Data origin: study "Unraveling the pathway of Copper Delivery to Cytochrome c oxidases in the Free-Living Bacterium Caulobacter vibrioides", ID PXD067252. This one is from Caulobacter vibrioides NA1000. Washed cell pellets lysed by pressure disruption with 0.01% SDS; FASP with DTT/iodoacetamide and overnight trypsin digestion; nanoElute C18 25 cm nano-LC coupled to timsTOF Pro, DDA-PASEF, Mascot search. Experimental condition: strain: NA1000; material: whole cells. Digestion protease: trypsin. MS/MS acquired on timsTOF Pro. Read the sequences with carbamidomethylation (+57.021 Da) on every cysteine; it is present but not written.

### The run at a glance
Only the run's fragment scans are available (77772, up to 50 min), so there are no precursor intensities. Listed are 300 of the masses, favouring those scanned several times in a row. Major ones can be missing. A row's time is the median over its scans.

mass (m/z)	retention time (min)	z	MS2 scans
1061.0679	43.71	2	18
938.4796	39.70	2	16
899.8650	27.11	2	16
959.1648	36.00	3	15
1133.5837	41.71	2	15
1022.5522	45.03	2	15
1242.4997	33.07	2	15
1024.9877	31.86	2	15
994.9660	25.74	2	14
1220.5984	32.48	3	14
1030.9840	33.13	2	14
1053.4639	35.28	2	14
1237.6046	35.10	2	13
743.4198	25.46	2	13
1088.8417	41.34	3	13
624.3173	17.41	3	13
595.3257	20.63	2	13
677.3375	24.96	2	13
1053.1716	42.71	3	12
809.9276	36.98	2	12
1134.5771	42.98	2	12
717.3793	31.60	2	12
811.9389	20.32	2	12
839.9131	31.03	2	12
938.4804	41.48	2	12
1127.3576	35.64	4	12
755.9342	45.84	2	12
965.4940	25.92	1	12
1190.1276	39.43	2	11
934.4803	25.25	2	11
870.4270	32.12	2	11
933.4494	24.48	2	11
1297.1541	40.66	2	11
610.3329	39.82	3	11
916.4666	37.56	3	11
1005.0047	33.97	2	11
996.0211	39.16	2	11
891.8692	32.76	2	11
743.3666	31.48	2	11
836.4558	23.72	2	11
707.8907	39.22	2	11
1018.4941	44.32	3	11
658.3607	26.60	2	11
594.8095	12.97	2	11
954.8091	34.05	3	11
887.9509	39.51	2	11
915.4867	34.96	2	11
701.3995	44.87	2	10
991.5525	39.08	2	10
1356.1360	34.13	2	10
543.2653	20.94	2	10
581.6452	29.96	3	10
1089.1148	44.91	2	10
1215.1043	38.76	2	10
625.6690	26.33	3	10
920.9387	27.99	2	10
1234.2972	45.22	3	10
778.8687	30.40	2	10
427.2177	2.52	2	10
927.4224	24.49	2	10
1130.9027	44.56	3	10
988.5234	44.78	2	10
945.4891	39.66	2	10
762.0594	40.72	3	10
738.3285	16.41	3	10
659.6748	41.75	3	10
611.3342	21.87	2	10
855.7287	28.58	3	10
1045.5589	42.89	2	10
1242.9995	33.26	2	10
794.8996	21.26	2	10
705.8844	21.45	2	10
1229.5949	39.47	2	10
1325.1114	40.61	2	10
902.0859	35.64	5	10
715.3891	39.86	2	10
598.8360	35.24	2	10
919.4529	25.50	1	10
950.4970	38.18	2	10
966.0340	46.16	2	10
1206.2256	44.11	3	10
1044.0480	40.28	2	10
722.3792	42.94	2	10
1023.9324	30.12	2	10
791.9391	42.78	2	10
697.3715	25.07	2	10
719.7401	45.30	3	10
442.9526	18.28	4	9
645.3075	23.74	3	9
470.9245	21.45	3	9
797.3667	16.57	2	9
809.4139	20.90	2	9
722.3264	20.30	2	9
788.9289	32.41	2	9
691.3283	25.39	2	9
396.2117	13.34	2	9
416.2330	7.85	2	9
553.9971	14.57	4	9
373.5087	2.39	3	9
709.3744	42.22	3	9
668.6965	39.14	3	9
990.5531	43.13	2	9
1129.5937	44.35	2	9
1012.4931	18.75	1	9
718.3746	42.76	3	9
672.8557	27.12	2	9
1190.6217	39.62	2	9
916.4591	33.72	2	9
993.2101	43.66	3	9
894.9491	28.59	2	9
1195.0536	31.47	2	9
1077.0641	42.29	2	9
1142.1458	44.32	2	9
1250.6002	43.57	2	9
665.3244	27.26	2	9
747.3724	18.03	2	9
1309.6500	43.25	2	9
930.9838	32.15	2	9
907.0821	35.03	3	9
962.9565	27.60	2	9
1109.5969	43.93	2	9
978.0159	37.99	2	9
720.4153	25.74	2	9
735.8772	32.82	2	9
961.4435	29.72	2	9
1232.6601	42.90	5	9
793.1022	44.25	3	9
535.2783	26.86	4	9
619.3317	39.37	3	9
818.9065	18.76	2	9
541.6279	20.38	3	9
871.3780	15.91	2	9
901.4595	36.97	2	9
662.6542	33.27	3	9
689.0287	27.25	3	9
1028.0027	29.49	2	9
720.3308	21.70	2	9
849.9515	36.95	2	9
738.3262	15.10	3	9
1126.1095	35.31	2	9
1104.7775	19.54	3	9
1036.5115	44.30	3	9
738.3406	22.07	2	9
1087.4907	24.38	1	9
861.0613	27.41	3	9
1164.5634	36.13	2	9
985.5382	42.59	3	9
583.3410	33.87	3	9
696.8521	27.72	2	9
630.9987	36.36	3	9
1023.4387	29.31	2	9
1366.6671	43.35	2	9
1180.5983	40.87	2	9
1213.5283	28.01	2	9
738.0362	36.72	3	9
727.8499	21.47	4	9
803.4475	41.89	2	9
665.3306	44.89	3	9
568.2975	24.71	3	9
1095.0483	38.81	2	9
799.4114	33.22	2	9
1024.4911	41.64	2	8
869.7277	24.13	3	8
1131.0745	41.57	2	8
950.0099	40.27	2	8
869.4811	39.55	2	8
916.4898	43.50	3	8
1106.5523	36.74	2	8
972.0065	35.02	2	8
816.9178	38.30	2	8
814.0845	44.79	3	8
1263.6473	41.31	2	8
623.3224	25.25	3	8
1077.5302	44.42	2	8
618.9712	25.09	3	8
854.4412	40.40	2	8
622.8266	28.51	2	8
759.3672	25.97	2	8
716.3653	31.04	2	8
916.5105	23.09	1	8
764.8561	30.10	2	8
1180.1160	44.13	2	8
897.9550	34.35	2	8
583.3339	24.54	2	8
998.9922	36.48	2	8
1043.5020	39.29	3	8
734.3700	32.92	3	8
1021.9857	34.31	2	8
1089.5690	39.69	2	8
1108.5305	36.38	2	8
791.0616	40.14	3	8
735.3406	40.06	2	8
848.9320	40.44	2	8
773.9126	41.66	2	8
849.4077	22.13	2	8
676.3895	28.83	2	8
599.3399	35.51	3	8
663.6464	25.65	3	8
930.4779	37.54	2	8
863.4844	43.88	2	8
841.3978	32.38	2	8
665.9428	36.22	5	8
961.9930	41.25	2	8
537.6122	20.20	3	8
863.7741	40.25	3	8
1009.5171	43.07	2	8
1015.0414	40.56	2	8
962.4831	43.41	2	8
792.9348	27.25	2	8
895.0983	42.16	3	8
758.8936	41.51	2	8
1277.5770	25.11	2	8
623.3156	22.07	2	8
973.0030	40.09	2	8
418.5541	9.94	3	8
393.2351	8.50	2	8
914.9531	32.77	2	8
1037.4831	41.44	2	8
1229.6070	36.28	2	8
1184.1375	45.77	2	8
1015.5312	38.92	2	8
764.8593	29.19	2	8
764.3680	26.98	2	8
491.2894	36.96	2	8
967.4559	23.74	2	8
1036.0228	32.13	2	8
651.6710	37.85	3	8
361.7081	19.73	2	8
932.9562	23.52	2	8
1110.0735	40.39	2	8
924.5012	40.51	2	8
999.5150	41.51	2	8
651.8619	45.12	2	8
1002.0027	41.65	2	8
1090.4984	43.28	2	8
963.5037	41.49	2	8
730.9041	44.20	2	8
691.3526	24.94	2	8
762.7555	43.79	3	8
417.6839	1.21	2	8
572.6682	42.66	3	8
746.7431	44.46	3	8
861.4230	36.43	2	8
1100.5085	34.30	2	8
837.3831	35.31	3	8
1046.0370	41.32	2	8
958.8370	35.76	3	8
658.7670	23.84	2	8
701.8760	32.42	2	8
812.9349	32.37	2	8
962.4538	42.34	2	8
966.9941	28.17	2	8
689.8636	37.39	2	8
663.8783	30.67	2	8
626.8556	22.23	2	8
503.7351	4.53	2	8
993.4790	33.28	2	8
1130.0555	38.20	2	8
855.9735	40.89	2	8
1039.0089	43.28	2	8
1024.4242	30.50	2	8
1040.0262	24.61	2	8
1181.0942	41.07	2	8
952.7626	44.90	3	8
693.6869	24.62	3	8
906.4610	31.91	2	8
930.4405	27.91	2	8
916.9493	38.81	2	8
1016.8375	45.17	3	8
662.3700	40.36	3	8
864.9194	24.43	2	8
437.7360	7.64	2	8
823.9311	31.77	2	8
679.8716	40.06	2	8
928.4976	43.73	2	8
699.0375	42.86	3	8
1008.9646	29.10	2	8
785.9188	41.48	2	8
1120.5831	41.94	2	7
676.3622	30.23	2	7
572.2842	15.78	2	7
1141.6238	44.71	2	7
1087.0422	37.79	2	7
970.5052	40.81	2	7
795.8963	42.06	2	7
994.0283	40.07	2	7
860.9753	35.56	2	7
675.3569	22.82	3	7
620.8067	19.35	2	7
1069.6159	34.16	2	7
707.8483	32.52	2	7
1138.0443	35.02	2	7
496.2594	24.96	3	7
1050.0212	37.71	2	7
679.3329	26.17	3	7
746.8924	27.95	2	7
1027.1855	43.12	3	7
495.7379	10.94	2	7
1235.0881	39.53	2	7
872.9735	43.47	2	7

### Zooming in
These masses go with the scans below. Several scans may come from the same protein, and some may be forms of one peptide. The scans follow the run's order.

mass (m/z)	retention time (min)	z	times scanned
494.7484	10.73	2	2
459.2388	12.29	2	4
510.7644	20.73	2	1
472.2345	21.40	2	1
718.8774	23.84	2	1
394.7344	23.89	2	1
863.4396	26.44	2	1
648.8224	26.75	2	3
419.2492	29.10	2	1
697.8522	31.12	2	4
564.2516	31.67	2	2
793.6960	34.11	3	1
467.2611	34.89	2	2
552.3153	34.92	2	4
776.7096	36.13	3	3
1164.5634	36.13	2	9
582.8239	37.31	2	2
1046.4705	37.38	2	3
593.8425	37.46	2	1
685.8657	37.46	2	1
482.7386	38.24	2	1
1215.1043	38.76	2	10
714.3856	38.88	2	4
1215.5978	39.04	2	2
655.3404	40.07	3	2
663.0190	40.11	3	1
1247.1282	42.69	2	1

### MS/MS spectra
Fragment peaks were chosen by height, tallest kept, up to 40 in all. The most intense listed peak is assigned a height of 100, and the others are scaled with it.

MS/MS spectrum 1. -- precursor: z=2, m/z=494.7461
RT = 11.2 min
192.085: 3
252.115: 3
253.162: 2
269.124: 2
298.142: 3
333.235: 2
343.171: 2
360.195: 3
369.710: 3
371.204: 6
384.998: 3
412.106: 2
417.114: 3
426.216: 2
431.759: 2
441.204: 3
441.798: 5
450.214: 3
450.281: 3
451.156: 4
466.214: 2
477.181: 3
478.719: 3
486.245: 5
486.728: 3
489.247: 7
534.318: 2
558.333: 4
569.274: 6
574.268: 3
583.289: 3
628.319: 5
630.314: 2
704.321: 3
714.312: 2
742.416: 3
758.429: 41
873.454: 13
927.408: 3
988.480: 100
Proposed sequence: DDIREGQR
Conf.: probable, 95%
Protein: TonB-dependent receptor (CCNA_03248, A0A0H3CB68)
Ions assigned: parent at 988.480, y(6) at 758.429, y(7) at 873.454, y(4) at 489.247, y(6)-NH3++ at 371.204, y(5)-NH3 at 628.319, y(3) at 360.195, y(3)-NH3 at 343.171

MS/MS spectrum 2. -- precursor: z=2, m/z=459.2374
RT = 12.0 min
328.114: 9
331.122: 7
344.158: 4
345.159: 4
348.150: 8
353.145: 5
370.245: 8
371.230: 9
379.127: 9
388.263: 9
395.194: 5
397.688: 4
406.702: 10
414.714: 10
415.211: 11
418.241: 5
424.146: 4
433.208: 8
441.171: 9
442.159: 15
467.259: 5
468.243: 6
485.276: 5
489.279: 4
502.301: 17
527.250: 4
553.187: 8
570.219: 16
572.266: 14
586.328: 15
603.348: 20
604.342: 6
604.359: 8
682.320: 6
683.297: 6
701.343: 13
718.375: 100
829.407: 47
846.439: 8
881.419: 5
Proposed sequence: AQDTNQLK
Conf.: confident, 99%
Protein: TonB-dependent receptor (CCNA_03248, A0A0H3CB68)
Ions assigned: y(6) at 718.375, y(7)-NH3 at 829.407, y(5) at 603.348, y(4) at 502.301, y(5)-NH3 at 586.328, y(6)-NH3 at 701.343, y(7)-NH3++ at 415.211, y(7)-H2O++ at 414.714, y(3)-NH3 at 371.230, y(3)-H2O at 370.245, y(7) at 846.439, y(4)-NH3 at 485.276, TNQ internal at 344.158

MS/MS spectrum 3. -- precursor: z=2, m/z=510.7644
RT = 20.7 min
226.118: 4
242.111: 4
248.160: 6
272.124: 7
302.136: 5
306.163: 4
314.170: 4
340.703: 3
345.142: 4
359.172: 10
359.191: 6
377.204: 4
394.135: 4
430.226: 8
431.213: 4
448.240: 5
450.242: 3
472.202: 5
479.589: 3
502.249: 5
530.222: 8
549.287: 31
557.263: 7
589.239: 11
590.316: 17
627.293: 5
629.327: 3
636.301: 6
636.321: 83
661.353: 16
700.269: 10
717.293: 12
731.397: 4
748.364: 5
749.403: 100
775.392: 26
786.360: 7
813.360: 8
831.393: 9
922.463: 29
Proposed sequence: DGVISTAETK
Conf.: confident, 99%
Protein: a variant or close relative of TonB-dependent receptor (CCNA_03248, A0A0H3CB68)
Ions assigned: y(7) at 749.403, y(6) at 636.321, y(5) at 549.287, y(4)-H2O at 430.226, b(3) at 272.124, y(2) at 248.160, y(3)-H2O at 359.191, parent-NH3++ at 502.249, y(4) at 448.240, TAE internal at 302.136, y(3) at 377.204, y(7)-H2O at 731.397, y(4)-NH3 at 431.213

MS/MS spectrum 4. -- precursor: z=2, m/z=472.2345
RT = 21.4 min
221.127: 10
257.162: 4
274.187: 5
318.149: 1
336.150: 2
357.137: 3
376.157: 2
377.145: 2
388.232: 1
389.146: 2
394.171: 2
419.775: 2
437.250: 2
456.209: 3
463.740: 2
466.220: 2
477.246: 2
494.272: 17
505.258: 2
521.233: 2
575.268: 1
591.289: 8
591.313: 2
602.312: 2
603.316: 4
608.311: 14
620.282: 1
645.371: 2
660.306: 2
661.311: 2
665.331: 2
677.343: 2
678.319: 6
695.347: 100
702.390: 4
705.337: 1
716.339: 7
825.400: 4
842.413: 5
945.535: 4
Proposed sequence: TFSNGYVR
Conf.: confident, 99%
Protein: a variant or close relative of TonB-dependent receptor (CCNA_03248, A0A0H3CB68)
Ions assigned: y(6) at 695.347, y(4) at 494.272, y(5) at 608.311, a(2) at 221.127, y(5)-NH3 at 591.289, y(6)-NH3 at 678.319, y(7) at 842.413, y(2) at 274.187, y(2)-NH3 at 257.162, y(6)-H2O at 677.343, y(3) at 437.250, y(4)-NH3 at 477.246

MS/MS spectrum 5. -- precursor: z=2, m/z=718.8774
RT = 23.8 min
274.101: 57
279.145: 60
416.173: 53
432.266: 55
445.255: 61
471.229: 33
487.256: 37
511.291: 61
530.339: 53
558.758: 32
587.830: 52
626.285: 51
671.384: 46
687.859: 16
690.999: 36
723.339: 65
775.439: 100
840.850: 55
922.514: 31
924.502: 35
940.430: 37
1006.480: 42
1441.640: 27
Proposed sequence: ASGEAVFSTGVAKGR
Conf.: probable, 90%
Protein: TonB-dependent receptor (CCNA_03248, A0A0H3CB68)
Ions assigned: y(8) at 775.439, y(10)++ at 511.291, SGE internal at 274.101, b(5) at 416.173, y(5) at 530.339, y(7)-NH3 at 671.384, b(11) at 1006.480, y(9) at 922.514

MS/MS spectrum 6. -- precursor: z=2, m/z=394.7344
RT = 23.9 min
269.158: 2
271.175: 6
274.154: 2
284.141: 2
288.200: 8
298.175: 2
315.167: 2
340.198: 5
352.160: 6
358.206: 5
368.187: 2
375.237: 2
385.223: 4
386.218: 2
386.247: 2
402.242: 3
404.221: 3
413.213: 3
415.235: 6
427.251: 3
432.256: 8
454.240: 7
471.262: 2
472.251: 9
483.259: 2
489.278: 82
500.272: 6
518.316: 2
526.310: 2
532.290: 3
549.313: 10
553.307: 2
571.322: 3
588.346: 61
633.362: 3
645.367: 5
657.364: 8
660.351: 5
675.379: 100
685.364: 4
Proposed sequence: ISVGGSLR
Conf.: confident, 99%
Protein: TonB-dependent receptor (CCNA_03248, A0A0H3CB68)
Ions assigned: y(7) at 675.379, y(5) at 489.278, y(6) at 588.346, y(5)-NH3 at 472.251, y(4) at 432.256, y(7)-H2O at 657.364, y(2) at 288.200, y(2)-NH3 at 271.175, y(3)-NH3 at 358.206, y(6)-NH3 at 571.322, parent-NH3++ at 386.218, GGSL internal at 315.167, y(3) at 375.237, b(6)-H2O at 483.259

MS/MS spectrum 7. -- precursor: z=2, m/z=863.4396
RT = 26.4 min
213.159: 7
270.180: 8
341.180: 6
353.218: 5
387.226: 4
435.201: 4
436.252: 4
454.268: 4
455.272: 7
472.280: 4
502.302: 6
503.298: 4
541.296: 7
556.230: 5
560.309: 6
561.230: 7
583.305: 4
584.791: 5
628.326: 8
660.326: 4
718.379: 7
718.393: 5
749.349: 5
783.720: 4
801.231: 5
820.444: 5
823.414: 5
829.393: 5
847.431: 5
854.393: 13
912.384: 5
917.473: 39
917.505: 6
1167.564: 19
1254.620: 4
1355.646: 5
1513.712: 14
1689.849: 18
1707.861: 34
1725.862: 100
Proposed sequence: VIGTTSSYAQDTNQLK
Conf.: confident, 99%
Protein: TonB-dependent receptor (CCNA_03248, A0A0H3CB68)
Ions assigned: parent at 1725.862, y(8) at 917.473, y(10) at 1167.564, y(14) at 1513.712, b(7)-H2O at 628.326, b(3) at 270.180, b(2) at 213.159, b(6)-H2O at 541.296, y(6) at 718.379, y(4) at 502.302, y(7)-NH3 at 829.393, y(12) at 1355.646, b(4)-H2O at 353.218, y(11) at 1254.620, b(5)-H2O at 454.268, b(5) at 472.280

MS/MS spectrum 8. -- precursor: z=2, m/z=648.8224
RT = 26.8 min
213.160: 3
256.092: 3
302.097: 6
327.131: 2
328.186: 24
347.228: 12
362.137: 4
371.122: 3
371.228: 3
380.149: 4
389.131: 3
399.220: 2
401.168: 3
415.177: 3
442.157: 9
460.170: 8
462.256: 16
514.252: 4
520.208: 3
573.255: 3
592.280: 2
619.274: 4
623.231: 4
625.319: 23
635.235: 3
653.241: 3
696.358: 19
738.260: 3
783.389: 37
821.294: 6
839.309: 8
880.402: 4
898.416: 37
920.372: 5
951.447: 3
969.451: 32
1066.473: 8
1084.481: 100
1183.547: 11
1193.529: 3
Proposed sequence: LVDADSAYDTVK
Conf.: confident, 99%
Protein: TonB-dependent receptor (CCNA_03248, A0A0H3CB68)
Ions assigned: y(10) at 1084.481, y(7) at 783.389, y(8) at 898.416, y(9) at 969.451, b(3) at 328.186, y(5) at 625.319, y(6) at 696.358, y(4) at 462.256, y(3) at 347.228, y(11) at 1183.547, y(10)-H2O at 1066.473, DAD internal at 302.097, b(5) at 514.252, y(8)-H2O at 880.402, DADS internal at 389.131, b(2) at 213.160, VDAD internal at 401.168, a(4) at 371.228, y(9)-H2O at 951.447, b(4) at 399.220, y(11)++ at 592.280

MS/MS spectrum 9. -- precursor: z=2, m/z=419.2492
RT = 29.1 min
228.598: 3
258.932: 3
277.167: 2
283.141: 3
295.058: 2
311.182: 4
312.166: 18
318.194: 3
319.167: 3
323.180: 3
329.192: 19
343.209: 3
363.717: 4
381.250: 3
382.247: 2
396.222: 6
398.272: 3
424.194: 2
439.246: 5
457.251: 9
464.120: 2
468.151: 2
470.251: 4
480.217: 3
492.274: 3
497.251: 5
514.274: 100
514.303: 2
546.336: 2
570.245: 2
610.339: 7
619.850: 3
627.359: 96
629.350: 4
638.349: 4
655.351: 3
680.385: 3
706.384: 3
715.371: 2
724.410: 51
Proposed sequence: LPLGQPGR
Conf.: confident, 99%
Protein: TonB-dependent receptor (CCNA_03248, A0A0H3CB68)
Ions assigned: y(5) at 514.274, y(6) at 627.359, y(7) at 724.410, y(3) at 329.192, y(3)-NH3 at 312.166, y(4) at 457.251, y(6)-NH3 at 610.339, PLGQ internal at 396.222, y(5)-NH3 at 497.251, y(3)-H2O at 311.182, b(4) at 381.250, GQP internal at 283.141

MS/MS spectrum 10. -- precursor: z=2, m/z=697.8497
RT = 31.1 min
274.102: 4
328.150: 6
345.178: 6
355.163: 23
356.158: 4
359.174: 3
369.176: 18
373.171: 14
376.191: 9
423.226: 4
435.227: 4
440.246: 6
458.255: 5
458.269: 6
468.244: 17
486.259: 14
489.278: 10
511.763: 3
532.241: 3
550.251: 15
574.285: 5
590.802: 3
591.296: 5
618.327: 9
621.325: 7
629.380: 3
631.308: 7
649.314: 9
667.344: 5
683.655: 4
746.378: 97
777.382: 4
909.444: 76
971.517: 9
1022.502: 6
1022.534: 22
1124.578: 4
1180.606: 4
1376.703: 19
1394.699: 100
Proposed sequence: VDGTLYGAELGGSR
Conf.: confident, 99%
Protein: TonB-dependent receptor (CCNA_03248, A0A0H3CB68)
Ions assigned: parent at 1394.699, y(8) at 746.378, y(9) at 909.444, b(4)-H2O at 355.163, y(10) at 1022.534, b(5)-H2O at 468.244, b(4) at 373.171, b(5) at 486.259, y(5) at 489.278, b(6) at 649.314, y(6) at 618.327, y(4) at 376.191, b(6)-H2O at 631.308, a(6) at 621.325, y(7)++ at 345.178, DGT internal at 274.102, y(12) at 1180.606, GTLY internal at 435.227, b(8) at 777.382, y(4)-NH3 at 359.174, y(10)++ at 511.763, y(12)++ at 590.802

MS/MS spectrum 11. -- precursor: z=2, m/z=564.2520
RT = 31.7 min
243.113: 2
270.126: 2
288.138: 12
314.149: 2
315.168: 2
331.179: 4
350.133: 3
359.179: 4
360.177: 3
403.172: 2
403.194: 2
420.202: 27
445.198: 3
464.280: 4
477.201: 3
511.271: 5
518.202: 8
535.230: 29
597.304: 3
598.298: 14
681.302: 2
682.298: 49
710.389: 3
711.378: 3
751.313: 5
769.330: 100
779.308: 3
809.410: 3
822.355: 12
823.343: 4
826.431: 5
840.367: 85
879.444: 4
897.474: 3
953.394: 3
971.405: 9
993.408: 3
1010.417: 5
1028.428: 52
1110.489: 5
Proposed sequence: VGMASFDMNR
Conf.: confident, 99%
Protein: a variant or close relative of TonB-dependent receptor (CCNA_03248, A0A0H3CB68)
Ions assigned: y(6) at 769.330, y(7) at 840.367, y(9) at 1028.428, y(5) at 682.298, y(4) at 535.230, y(3) at 420.202, b(3) at 288.138, y(7)-H2O at 822.355, y(8) at 971.405, y(4)-NH3 at 518.202, y(9)-H2O at 1010.417, y(6)-H2O at 751.313, a(4) at 331.179, b(4) at 359.179, y(7)-NH3 at 823.343, y(8)-H2O++ at 477.201, SFD internal at 350.133, b(9) at 953.394, y(3)-NH3 at 403.172, b(3)-H2O at 270.126

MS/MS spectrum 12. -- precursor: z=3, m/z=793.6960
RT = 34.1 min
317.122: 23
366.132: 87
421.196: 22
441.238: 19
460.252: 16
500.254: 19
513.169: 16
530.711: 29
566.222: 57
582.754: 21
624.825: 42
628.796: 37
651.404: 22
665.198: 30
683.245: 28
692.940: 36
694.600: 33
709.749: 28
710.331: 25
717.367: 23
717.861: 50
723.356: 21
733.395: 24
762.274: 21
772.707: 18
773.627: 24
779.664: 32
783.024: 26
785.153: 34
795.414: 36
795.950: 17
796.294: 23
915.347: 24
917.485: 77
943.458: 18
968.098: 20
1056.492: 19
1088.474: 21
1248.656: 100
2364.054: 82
Proposed sequence: SYDM(ox)NYGVNAPYASVNYHIGK
Conf.: probable, 90%
Protein: a variant or close relative of TonB-dependent receptor (CCNA_03248, A0A0H3CB68)
Ions assigned: y(11) at 1248.656, b(3) at 366.132, y(8) at 917.485, y(11)++ at 624.825, y(15)++ at 795.414, y(19)+++ at 710.331, y(13)++ at 717.367, b(19)++ at 1088.474, y(19)-NH3++ at 1056.492, b(4) at 513.169

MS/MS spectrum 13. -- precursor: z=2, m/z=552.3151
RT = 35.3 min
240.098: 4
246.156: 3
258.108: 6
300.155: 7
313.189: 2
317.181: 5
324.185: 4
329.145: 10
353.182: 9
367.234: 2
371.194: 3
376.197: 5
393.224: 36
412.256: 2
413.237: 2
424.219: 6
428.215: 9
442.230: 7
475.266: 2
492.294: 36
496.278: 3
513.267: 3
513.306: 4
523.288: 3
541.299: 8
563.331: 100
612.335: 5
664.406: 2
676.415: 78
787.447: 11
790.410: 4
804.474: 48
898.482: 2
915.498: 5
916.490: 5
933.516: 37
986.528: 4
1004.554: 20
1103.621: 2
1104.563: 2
Proposed sequence: VAEQLAVFAR
Conf.: confident, 99%
Protein: TonB-dependent receptor (CCNA_03248, A0A0H3CB68)
Ions assigned: y(5) at 563.331, y(6) at 676.415, y(7) at 804.474, y(8) at 933.516, y(3) at 393.224, y(4) at 492.294, y(9) at 1004.554, y(7)-NH3 at 787.447, AEQ internal at 329.145, EQL-H2O internal at 353.182, b(4) at 428.215, b(5) at 541.299, AEQL internal at 442.230, b(3) at 300.155, EQ internal at 258.108, y(8)-H2O at 915.498, y(3)-NH3 at 376.197, b(6) at 612.335, y(8)-NH3 at 916.490, EQ-H2O internal at 240.098, a(5) at 513.306, EQL internal at 371.194, y(2) at 246.156, b(5)-H2O at 523.288, parent at 1103.621, QLAV internal at 412.256, y(4)-NH3 at 475.266, QLA internal at 313.189

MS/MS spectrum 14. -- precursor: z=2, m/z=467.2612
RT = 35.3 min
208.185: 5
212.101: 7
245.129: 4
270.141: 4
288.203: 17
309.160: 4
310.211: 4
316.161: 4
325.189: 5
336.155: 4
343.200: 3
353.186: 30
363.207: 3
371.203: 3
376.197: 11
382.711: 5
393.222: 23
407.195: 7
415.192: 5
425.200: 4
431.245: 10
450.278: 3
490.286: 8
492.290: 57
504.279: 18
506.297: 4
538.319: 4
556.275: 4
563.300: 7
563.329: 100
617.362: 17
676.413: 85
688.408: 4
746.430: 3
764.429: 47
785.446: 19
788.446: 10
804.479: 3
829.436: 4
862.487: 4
Relative to scan 13, this peptide measures about 170.11 Da lighter. Shared peaks include scan 13's y(3), y(4), y(5), y(6) and y(7).
Proposed sequence: EQLAVFAR
Conf.: confident, 99%
Protein: TonB-dependent receptor (CCNA_03248, A0A0H3CB68)
Ions assigned: y(5) at 563.329, y(6) at 676.413, y(4) at 492.290, b(3)-H2O at 353.186, y(3) at 393.222, y(3)-NH3 at 376.197, b(4)-NH3 at 425.200, y(7) at 804.479, a(3) at 343.200

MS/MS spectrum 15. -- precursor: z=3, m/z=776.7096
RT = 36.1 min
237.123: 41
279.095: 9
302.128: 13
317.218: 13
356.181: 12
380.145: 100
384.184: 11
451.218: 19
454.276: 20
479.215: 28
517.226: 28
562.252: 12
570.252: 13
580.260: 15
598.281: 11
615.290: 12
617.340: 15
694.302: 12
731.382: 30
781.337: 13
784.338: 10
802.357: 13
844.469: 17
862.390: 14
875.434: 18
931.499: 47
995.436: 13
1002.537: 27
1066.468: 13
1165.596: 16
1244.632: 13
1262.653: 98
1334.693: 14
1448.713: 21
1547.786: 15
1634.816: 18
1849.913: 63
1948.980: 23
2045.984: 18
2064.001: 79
Proposed sequence: TYDVTNSVDAPYASINYHIGK
Conf.: confident, 99%
Protein: TonB-dependent receptor (CCNA_03248, A0A0H3CB68)
Ions assigned: b(3) at 380.145, y(11) at 1262.653, y(19) at 2064.001, y(17) at 1849.913, y(8) at 931.499, a(2) at 237.123, y(6) at 731.382, b(4) at 479.215, y(9) at 1002.537, y(18) at 1948.980, y(13) at 1448.713, y(4) at 454.276, a(4) at 451.218, y(19)-H2O at 2045.984, y(15) at 1634.816, y(7) at 844.469, y(10) at 1165.596, y(14) at 1547.786, b(5) at 580.260, y(5) at 617.340, b(8)-H2O at 862.390, b(9) at 995.436, y(11)-H2O at 1244.632, b(10) at 1066.468, b(7) at 781.337, y(3) at 317.218, b(5)-H2O at 562.252, b(6) at 694.302, YD internal at 279.095

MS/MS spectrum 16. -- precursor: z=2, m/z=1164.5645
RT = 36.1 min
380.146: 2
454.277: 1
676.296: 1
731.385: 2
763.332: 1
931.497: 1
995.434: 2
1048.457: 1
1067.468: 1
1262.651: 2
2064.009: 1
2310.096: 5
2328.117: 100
The same neutral mass as scan 15, in a different charge state and at about the same time. Recurring here: scan 15's b(3), b(9), y(4), y(6), y(8), y(11) and y(19).
Proposed sequence: TYDVTNSVDAPYASINYHIGK
Conf.: probable, 90%
Protein: TonB-dependent receptor (CCNA_03248, A0A0H3CB68)
Ions assigned: parent at 2328.117, y(11) at 1262.651, b(3) at 380.146, b(9) at 995.434, y(6) at 731.385, b(10)-H2O at 1048.457, y(8) at 931.497, y(4) at 454.277, y(19) at 2064.009, b(7)-H2O at 763.332, b(6)-H2O at 676.296

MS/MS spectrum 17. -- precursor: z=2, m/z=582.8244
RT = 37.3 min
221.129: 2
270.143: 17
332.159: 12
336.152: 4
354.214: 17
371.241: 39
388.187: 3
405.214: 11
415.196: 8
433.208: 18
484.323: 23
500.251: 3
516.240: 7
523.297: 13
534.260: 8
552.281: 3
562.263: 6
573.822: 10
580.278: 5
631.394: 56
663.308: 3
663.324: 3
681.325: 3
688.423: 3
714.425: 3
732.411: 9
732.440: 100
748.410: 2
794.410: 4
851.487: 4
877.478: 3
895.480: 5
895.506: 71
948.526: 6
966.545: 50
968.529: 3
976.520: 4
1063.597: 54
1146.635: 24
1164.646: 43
Proposed sequence: TPAYTFIPVR
Conf.: confident, 99%
Protein: a variant or close relative of TonB-dependent receptor (CCNA_03248, A0A0H3CB68)
Ions assigned: y(6) at 732.440, y(7) at 895.506, y(5) at 631.394, y(9) at 1063.597, y(8) at 966.545, parent at 1164.646, y(3) at 371.241, y(4) at 484.323, b(4) at 433.208, b(3) at 270.143, y(3)-NH3 at 354.214, y(9)-H2O++ at 523.297, PAY internal at 332.159, a(4) at 405.214, parent-H2O++ at 573.822, b(5) at 534.260, b(4)-H2O at 415.196, b(5)-H2O at 516.240, y(8)-H2O at 948.526, PAYTF internal at 580.278, b(7) at 794.410, y(6)-H2O at 714.425, b(6) at 681.325, b(6)-H2O at 663.308

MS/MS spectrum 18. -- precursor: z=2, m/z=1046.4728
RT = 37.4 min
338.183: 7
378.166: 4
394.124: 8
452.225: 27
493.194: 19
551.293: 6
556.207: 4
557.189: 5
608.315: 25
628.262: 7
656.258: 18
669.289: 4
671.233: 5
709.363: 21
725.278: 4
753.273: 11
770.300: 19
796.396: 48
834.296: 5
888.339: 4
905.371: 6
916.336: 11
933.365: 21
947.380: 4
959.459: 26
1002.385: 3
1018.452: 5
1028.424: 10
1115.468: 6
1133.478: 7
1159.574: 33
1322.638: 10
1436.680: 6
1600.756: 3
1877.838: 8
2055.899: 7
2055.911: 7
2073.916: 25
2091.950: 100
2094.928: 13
Proposed sequence: VDYDYNYLSYSTGVNYR
Conf.: confident, 98%
Protein: TonB-dependent receptor (CCNA_03248, A0A0H3CB68)
Ions assigned: y(7) at 796.396, y(10) at 1159.574, y(3) at 452.225, y(8) at 959.459, y(5) at 608.315, b(7) at 933.365, y(6) at 709.363, b(4) at 493.194, b(6) at 770.300, b(5) at 656.258, b(7)-NH3 at 916.336, b(6)-NH3 at 753.273, y(11) at 1322.638, y(15) at 1877.838, DYD internal at 394.124, a(5) at 628.262, y(2) at 338.183, b(9) at 1133.478, b(9)-H2O at 1115.468, y(12) at 1436.680, y(4) at 551.293, a(7) at 905.371, DYDY internal at 557.189, b(3) at 378.166, YDYN internal at 556.207

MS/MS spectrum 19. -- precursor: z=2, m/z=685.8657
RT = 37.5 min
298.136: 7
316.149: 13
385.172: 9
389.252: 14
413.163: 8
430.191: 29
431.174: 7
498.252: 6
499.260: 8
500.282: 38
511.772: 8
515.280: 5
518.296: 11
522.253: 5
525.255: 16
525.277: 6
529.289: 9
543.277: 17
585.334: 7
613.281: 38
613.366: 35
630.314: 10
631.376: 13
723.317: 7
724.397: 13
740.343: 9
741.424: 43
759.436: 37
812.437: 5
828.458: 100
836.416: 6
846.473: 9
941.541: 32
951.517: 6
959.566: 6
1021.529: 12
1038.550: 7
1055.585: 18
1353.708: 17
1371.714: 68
Proposed sequence: SDLNLSQIE(-h2o)TIR
Conf.: possible, 55%
Lower-ranked matches: SDLNLS(-h2o)QIETIR (unlikely, 15%); anything else (unlikely, 30%)
The site of the modification is ambiguous.
Protein: TonB-dependent receptor (CCNA_03248, A0A0H3CB68), if the peptide is right
Ions assigned, taking the likeliest candidate: y(7) at 828.458, y(6) at 741.424, b(6)-NH3 at 613.281, y(4) at 500.282, y(5) at 613.366, y(8) at 941.541, b(4) at 430.191, y(9) at 1055.585, b(5) at 543.277, y(3) at 389.252, y(6)-NH3 at 724.397, b(3) at 316.149, b(6) at 630.314, b(4)-NH3 at 413.163, y(9)-NH3 at 1038.550, b(3)-H2O at 298.136, a(5) at 515.280

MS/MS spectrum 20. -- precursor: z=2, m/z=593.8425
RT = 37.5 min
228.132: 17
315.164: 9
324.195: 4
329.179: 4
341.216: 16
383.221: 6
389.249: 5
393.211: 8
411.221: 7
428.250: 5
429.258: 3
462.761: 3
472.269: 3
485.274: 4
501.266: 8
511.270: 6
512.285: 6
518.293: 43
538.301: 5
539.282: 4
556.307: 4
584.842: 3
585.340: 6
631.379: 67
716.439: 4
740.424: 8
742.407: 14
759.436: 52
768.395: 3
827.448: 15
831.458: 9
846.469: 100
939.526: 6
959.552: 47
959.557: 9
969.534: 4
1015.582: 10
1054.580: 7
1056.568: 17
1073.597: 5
Proposed sequence: LNLSQIETIR
Conf.: confident, 99%
Protein: TonB-dependent receptor (CCNA_03248, A0A0H3CB68)
Ions assigned: y(7) at 846.469, y(5) at 631.379, y(6) at 759.436, y(8) at 959.552, y(4) at 518.293, y(9)-NH3 at 1056.568, b(2) at 228.132, b(3) at 341.216, y(6)-NH3 at 742.407, NLS internal at 315.164, y(4)-NH3 at 501.266, b(4)-NH3 at 411.221, y(3) at 389.249, y(9) at 1073.597, b(4) at 428.250, b(5)-H2O at 538.301, LSQ internal at 329.179, b(5)-NH3 at 539.282, b(3)-NH3 at 324.195, b(5) at 556.307, parent-H2O++ at 584.842

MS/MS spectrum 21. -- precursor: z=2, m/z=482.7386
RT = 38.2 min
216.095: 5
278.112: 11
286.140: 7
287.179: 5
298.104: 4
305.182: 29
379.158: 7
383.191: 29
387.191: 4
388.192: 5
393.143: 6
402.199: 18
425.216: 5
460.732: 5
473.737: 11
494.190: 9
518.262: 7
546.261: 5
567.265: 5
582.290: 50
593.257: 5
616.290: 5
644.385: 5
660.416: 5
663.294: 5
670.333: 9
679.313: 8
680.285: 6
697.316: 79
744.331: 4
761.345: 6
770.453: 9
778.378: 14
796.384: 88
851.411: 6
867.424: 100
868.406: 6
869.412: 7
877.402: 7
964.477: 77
Proposed sequence: PAVDYNTGK
Conf.: confident, 99%
Protein: TonB-dependent receptor (CCNA_03248, A0A0H3CB68)
Ions assigned: y(8) at 867.424, y(7) at 796.384, y(6) at 697.316, parent at 964.477, y(5) at 582.290, b(4) at 383.191, y(3) at 305.182, y(4)-NH3 at 402.199, y(7)-H2O at 778.378, parent-H2O++ at 473.737, YN internal at 278.112, DYNT internal at 494.190, y(6)-H2O at 679.313, a(5) at 518.262, AVD internal at 286.140, b(7) at 761.345, DYN internal at 393.143, y(6)-NH3 at 680.285, y(8)-H2O++ at 425.216, b(5) at 546.261, b(7)-NH3 at 744.331

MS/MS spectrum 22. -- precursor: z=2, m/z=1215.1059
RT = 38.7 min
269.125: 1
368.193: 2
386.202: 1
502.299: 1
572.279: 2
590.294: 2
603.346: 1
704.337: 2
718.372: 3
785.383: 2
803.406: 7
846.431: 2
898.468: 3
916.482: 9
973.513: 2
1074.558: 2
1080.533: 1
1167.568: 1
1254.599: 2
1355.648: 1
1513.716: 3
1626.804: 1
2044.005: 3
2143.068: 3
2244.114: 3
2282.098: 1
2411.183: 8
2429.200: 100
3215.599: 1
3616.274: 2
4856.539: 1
Against scan 7, this peptide measures about 703.33 Da heavier. The peaks in common include scan 7's y(4), y(6), y(10), y(11), y(12) and y(14). Shifted by that mass: scan 7's b(2) to 916.482 (b(9) here), b(3) to 973.513 (b(10) here).
Proposed sequence: NATVGFNVIGTTSSYAQDTNQLK
Conf.: confident, 99%
Protein: TonB-dependent receptor (CCNA_03248, A0A0H3CB68)
Ions assigned: parent at 2429.200, b(9) at 916.482, b(8) at 803.406, y(21) at 2244.114, y(20) at 2143.068, y(19) at 2044.005, y(14) at 1513.716, y(6) at 718.372, b(4)-H2O at 368.193, b(7) at 704.337, y(7) at 846.431, b(6) at 590.294, b(10) at 973.513, b(11) at 1074.558, y(11) at 1254.599, b(6)-H2O at 572.279, y(15) at 1626.804, y(10) at 1167.568, y(5) at 603.346, b(3)-H2O at 269.125, y(4) at 502.299, y(12) at 1355.648, y(9) at 1080.533, b(4) at 386.202

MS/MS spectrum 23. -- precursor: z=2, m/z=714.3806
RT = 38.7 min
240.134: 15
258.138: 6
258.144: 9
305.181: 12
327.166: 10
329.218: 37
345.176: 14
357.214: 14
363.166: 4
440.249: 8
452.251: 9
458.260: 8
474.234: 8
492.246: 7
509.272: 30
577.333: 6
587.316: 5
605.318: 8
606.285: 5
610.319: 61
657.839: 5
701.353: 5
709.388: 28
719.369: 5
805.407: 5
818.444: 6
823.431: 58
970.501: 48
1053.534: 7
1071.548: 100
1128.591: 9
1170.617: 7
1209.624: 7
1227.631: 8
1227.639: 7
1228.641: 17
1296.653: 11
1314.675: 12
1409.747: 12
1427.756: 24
Proposed sequence: ISGVTFNVTGFSAK
Conf.: confident, 99%
Protein: TonB-dependent receptor (CCNA_03248, A0A0H3CB68)
Ions assigned: y(10) at 1071.548, y(6) at 610.319, y(8) at 823.431, y(9) at 970.501, a(4) at 329.218, y(5) at 509.272, y(7) at 709.388, parent at 1427.756, b(3)-H2O at 240.134, b(4) at 357.214, SGVT internal at 345.176, y(13) at 1314.675, y(3) at 305.181, y(13)-H2O at 1296.653, y(4) at 452.251, b(3) at 258.144, b(5)-H2O at 440.249, b(5) at 458.260, y(12) at 1227.639, y(10)-H2O at 1053.534, y(12)-H2O at 1209.624, y(11) at 1170.617, y(5)-NH3 at 492.246, b(8) at 818.444, b(6)-H2O at 587.316, b(7) at 719.369, y(13)++ at 657.839, TFN internal at 363.166

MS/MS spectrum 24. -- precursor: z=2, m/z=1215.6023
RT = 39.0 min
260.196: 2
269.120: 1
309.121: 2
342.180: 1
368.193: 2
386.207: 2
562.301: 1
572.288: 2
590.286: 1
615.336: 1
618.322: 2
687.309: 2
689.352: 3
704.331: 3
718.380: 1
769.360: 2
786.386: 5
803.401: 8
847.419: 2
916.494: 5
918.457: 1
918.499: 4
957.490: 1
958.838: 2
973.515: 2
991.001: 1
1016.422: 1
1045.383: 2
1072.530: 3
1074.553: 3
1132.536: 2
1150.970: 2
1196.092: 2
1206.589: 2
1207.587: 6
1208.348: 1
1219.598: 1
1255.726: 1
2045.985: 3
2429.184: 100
Against scan 22, the neutral mass is about 0.99 Da heavier. Shared peaks include scan 22's b(4), b(6), b(7), b(8), b(9), b(10), b(11) and y(6). Shifted by that mass: that scan's y(7) to 847.419.
Proposed sequence: NATVGFNVIGTTSSYAQ(deam)DTNQLK
Conf.: likely, 75%
Lower-ranked matches: NATVGFNVIGTTSSYAQDTN(deam)QLK (unlikely, 5%); NATVGFNVIGTTSSYAQDTNQ(deam)LK (unlikely, 5%); anything else (unlikely, 15%)
The site of the modification is ambiguous.
Protein: TonB-dependent receptor (CCNA_03248, A0A0H3CB68)
Ions assigned, taking the likeliest candidate: b(8) at 803.401, b(9) at 916.494, b(8)-NH3 at 786.386, y(20)++ at 1072.530, b(11) at 1074.553, b(7) at 704.331, parent-H2O++ at 1206.589, y(2) at 260.196, b(4) at 386.207, y(7) at 847.419, b(6)-H2O at 572.288, b(4)-H2O at 368.193, b(7)-NH3 at 687.309, b(10) at 973.515, b(3)-H2O at 269.120, a(6) at 562.301, y(6) at 718.380, y(8) at 918.457, b(6) at 590.286

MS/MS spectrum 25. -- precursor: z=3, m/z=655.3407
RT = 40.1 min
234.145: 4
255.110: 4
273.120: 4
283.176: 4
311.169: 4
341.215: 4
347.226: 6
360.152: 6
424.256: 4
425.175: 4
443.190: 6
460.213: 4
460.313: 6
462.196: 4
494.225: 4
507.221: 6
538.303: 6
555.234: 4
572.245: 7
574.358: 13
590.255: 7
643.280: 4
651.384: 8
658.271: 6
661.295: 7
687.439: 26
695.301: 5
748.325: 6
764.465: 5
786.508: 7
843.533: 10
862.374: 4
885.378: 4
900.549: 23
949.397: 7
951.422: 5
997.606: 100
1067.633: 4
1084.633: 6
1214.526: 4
Proposed sequence: GGSASTFASNSPGGVINLISK
Conf.: possible, 50%
Lower-ranked matches: GGSASTFASNSPGGVINLLSK (possible, 50%)
Leucine and isoleucine cannot be told apart here.
Protein: TonB-dependent receptor (CCNA_03248, A0A0H3CB68)
Ions assigned, taking the likeliest candidate: y(10) at 997.606, y(6) at 687.439, y(9) at 900.549, y(5) at 574.358, y(8) at 843.533, b(7)-H2O at 590.255, y(7) at 786.508, b(11)-H2O at 949.397, b(8)-H2O at 661.295, b(9)-H2O at 748.325, y(4) at 460.313, y(11) at 1084.633, b(6)-H2O at 443.190, y(3) at 347.226, b(5) at 360.152, PGGV internal at 311.169, b(10)-H2O at 862.374, y(2) at 234.145, b(4)-H2O at 255.110, b(4) at 273.120, PGGVI internal at 424.256

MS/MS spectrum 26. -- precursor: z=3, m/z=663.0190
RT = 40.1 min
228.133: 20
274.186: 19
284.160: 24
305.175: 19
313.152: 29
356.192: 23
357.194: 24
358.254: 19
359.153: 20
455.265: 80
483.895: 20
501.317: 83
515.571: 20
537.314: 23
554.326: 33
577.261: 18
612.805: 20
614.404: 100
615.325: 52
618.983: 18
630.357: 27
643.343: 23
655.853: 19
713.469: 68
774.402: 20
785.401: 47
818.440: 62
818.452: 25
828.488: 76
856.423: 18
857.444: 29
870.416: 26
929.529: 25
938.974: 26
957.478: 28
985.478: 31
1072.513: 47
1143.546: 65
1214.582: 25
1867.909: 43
Proposed sequence: NIQVVSGSDGTTDVLNIVR
Conf.: confident, 99%
Protein: TonB-dependent receptor (CCNA_03248, A0A0H3CB68)
Ions assigned: y(5) at 614.404, y(4) at 501.317, b(4) at 455.265, y(7) at 828.488, y(6) at 713.469, b(8) at 785.401, b(5) at 554.326, b(10) at 957.478, y(8) at 929.529, b(3) at 356.192, b(2) at 228.133, y(2) at 274.186

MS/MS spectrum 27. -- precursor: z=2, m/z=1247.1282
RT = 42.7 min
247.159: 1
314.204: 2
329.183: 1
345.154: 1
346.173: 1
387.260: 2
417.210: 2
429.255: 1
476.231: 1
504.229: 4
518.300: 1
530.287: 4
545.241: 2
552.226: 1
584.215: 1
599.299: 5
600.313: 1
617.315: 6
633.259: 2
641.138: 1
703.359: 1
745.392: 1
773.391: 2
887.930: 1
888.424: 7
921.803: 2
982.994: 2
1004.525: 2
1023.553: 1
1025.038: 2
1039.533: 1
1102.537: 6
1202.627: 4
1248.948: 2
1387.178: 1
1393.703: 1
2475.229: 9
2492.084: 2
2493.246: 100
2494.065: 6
Proposed sequence: TDSLLSPYTSNIVTLDANN(deam)NIAR
Conf.: unlikely, 20%
Lower-ranked matches: TDSLLSPYTSNIVTLDAN(deam)NNIAR (unlikely, 20%); TDSLLSPYTSNIVTLDANNN(deam)IAR (unlikely, 20%); anything else (possible, 40%)
The site of the modification is ambiguous.
Protein: TonB-dependent receptor (CCNA_03248, A0A0H3CB68), if the peptide is right
Ions assigned, taking the likeliest candidate: parent at 2493.246, y(8) at 888.424, b(6) at 617.315, y(10) at 1102.537, b(6)-H2O at 599.299, b(5) at 530.287, y(7) at 773.391

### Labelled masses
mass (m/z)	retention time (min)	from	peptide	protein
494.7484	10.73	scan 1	DDIREGQR	TonB-dependent receptor (A0A0H3CB68)
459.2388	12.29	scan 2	AQDTNQLK	TonB-dependent receptor (A0A0H3CB68)
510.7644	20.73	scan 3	DGVISTAETK	a variant or close relative of TonB-dependent receptor (A0A0H3CB68)
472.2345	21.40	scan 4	TFSNGYVR	a variant or close relative of TonB-dependent receptor (A0A0H3CB68)
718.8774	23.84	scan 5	ASGEAVFSTGVAKGR	TonB-dependent receptor (A0A0H3CB68)
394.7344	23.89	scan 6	ISVGGSLR	TonB-dependent receptor (A0A0H3CB68)
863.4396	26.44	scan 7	VIGTTSSYAQDTNQLK	TonB-dependent receptor (A0A0H3CB68)
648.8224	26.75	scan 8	LVDADSAYDTVK	TonB-dependent receptor (A0A0H3CB68)
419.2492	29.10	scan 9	LPLGQPGR	TonB-dependent receptor (A0A0H3CB68)
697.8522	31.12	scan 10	VDGTLYGAELGGSR	TonB-dependent receptor (A0A0H3CB68)
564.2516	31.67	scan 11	VGMASFDMNR	a variant or close relative of TonB-dependent receptor (A0A0H3CB68)
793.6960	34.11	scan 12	SYDM(ox)NYGVNAPYASVNYHIGK	a variant or close relative of TonB-dependent receptor (A0A0H3CB68)
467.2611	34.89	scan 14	EQLAVFAR	TonB-dependent receptor (A0A0H3CB68)
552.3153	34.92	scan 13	VAEQLAVFAR	TonB-dependent receptor (A0A0H3CB68)
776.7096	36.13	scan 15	TYDVTNSVDAPYASINYHIGK	TonB-dependent receptor (A0A0H3CB68)
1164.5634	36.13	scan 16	TYDVTNSVDAPYASINYHIGK	TonB-dependent receptor (A0A0H3CB68)
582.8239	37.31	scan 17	TPAYTFIPVR	a variant or close relative of TonB-dependent receptor (A0A0H3CB68)
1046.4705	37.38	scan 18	VDYDYNYLSYSTGVNYR	TonB-dependent receptor (A0A0H3CB68)
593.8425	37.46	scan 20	LNLSQIETIR	TonB-dependent receptor (A0A0H3CB68)
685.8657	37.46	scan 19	SDLNLSQIE(-h2o)TIR (uncertain)	TonB-dependent receptor (A0A0H3CB68), if the peptide is right
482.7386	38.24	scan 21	PAVDYNTGK	TonB-dependent receptor (A0A0H3CB68)
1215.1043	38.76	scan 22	NATVGFNVIGTTSSYAQDTNQLK	TonB-dependent receptor (A0A0H3CB68)
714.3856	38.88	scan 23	ISGVTFNVTGFSAK	TonB-dependent receptor (A0A0H3CB68)
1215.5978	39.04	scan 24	NATVGFNVIGTTSSYAQ(deam)DTNQLK (site uncertain)	TonB-dependent receptor (A0A0H3CB68)
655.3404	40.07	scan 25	GGSASTFASNSPGGVINLISK (I or L uncertain)	TonB-dependent receptor (A0A0H3CB68)
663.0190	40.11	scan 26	NIQVVSGSDGTTDVLNIVR	TonB-dependent receptor (A0A0H3CB68)
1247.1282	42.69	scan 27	TDSLLSPYTSNIVTLDANN(deam)NIAR (only a guess)	TonB-dependent receptor (A0A0H3CB68), if the peptide is right

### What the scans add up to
- Scans 1, 2, 3, 4, 5, 6, 7, 8, 9, 10, 11, 12, 13, 14, 15, 16, 17, 18, 20, 21, 22, 23, 24, 25 and 26: 23 peptides of TonB-dependent receptor (CCNA_03248, A0A0H3CB68) or of its close relatives. Scans 19 and 27 may belong here too.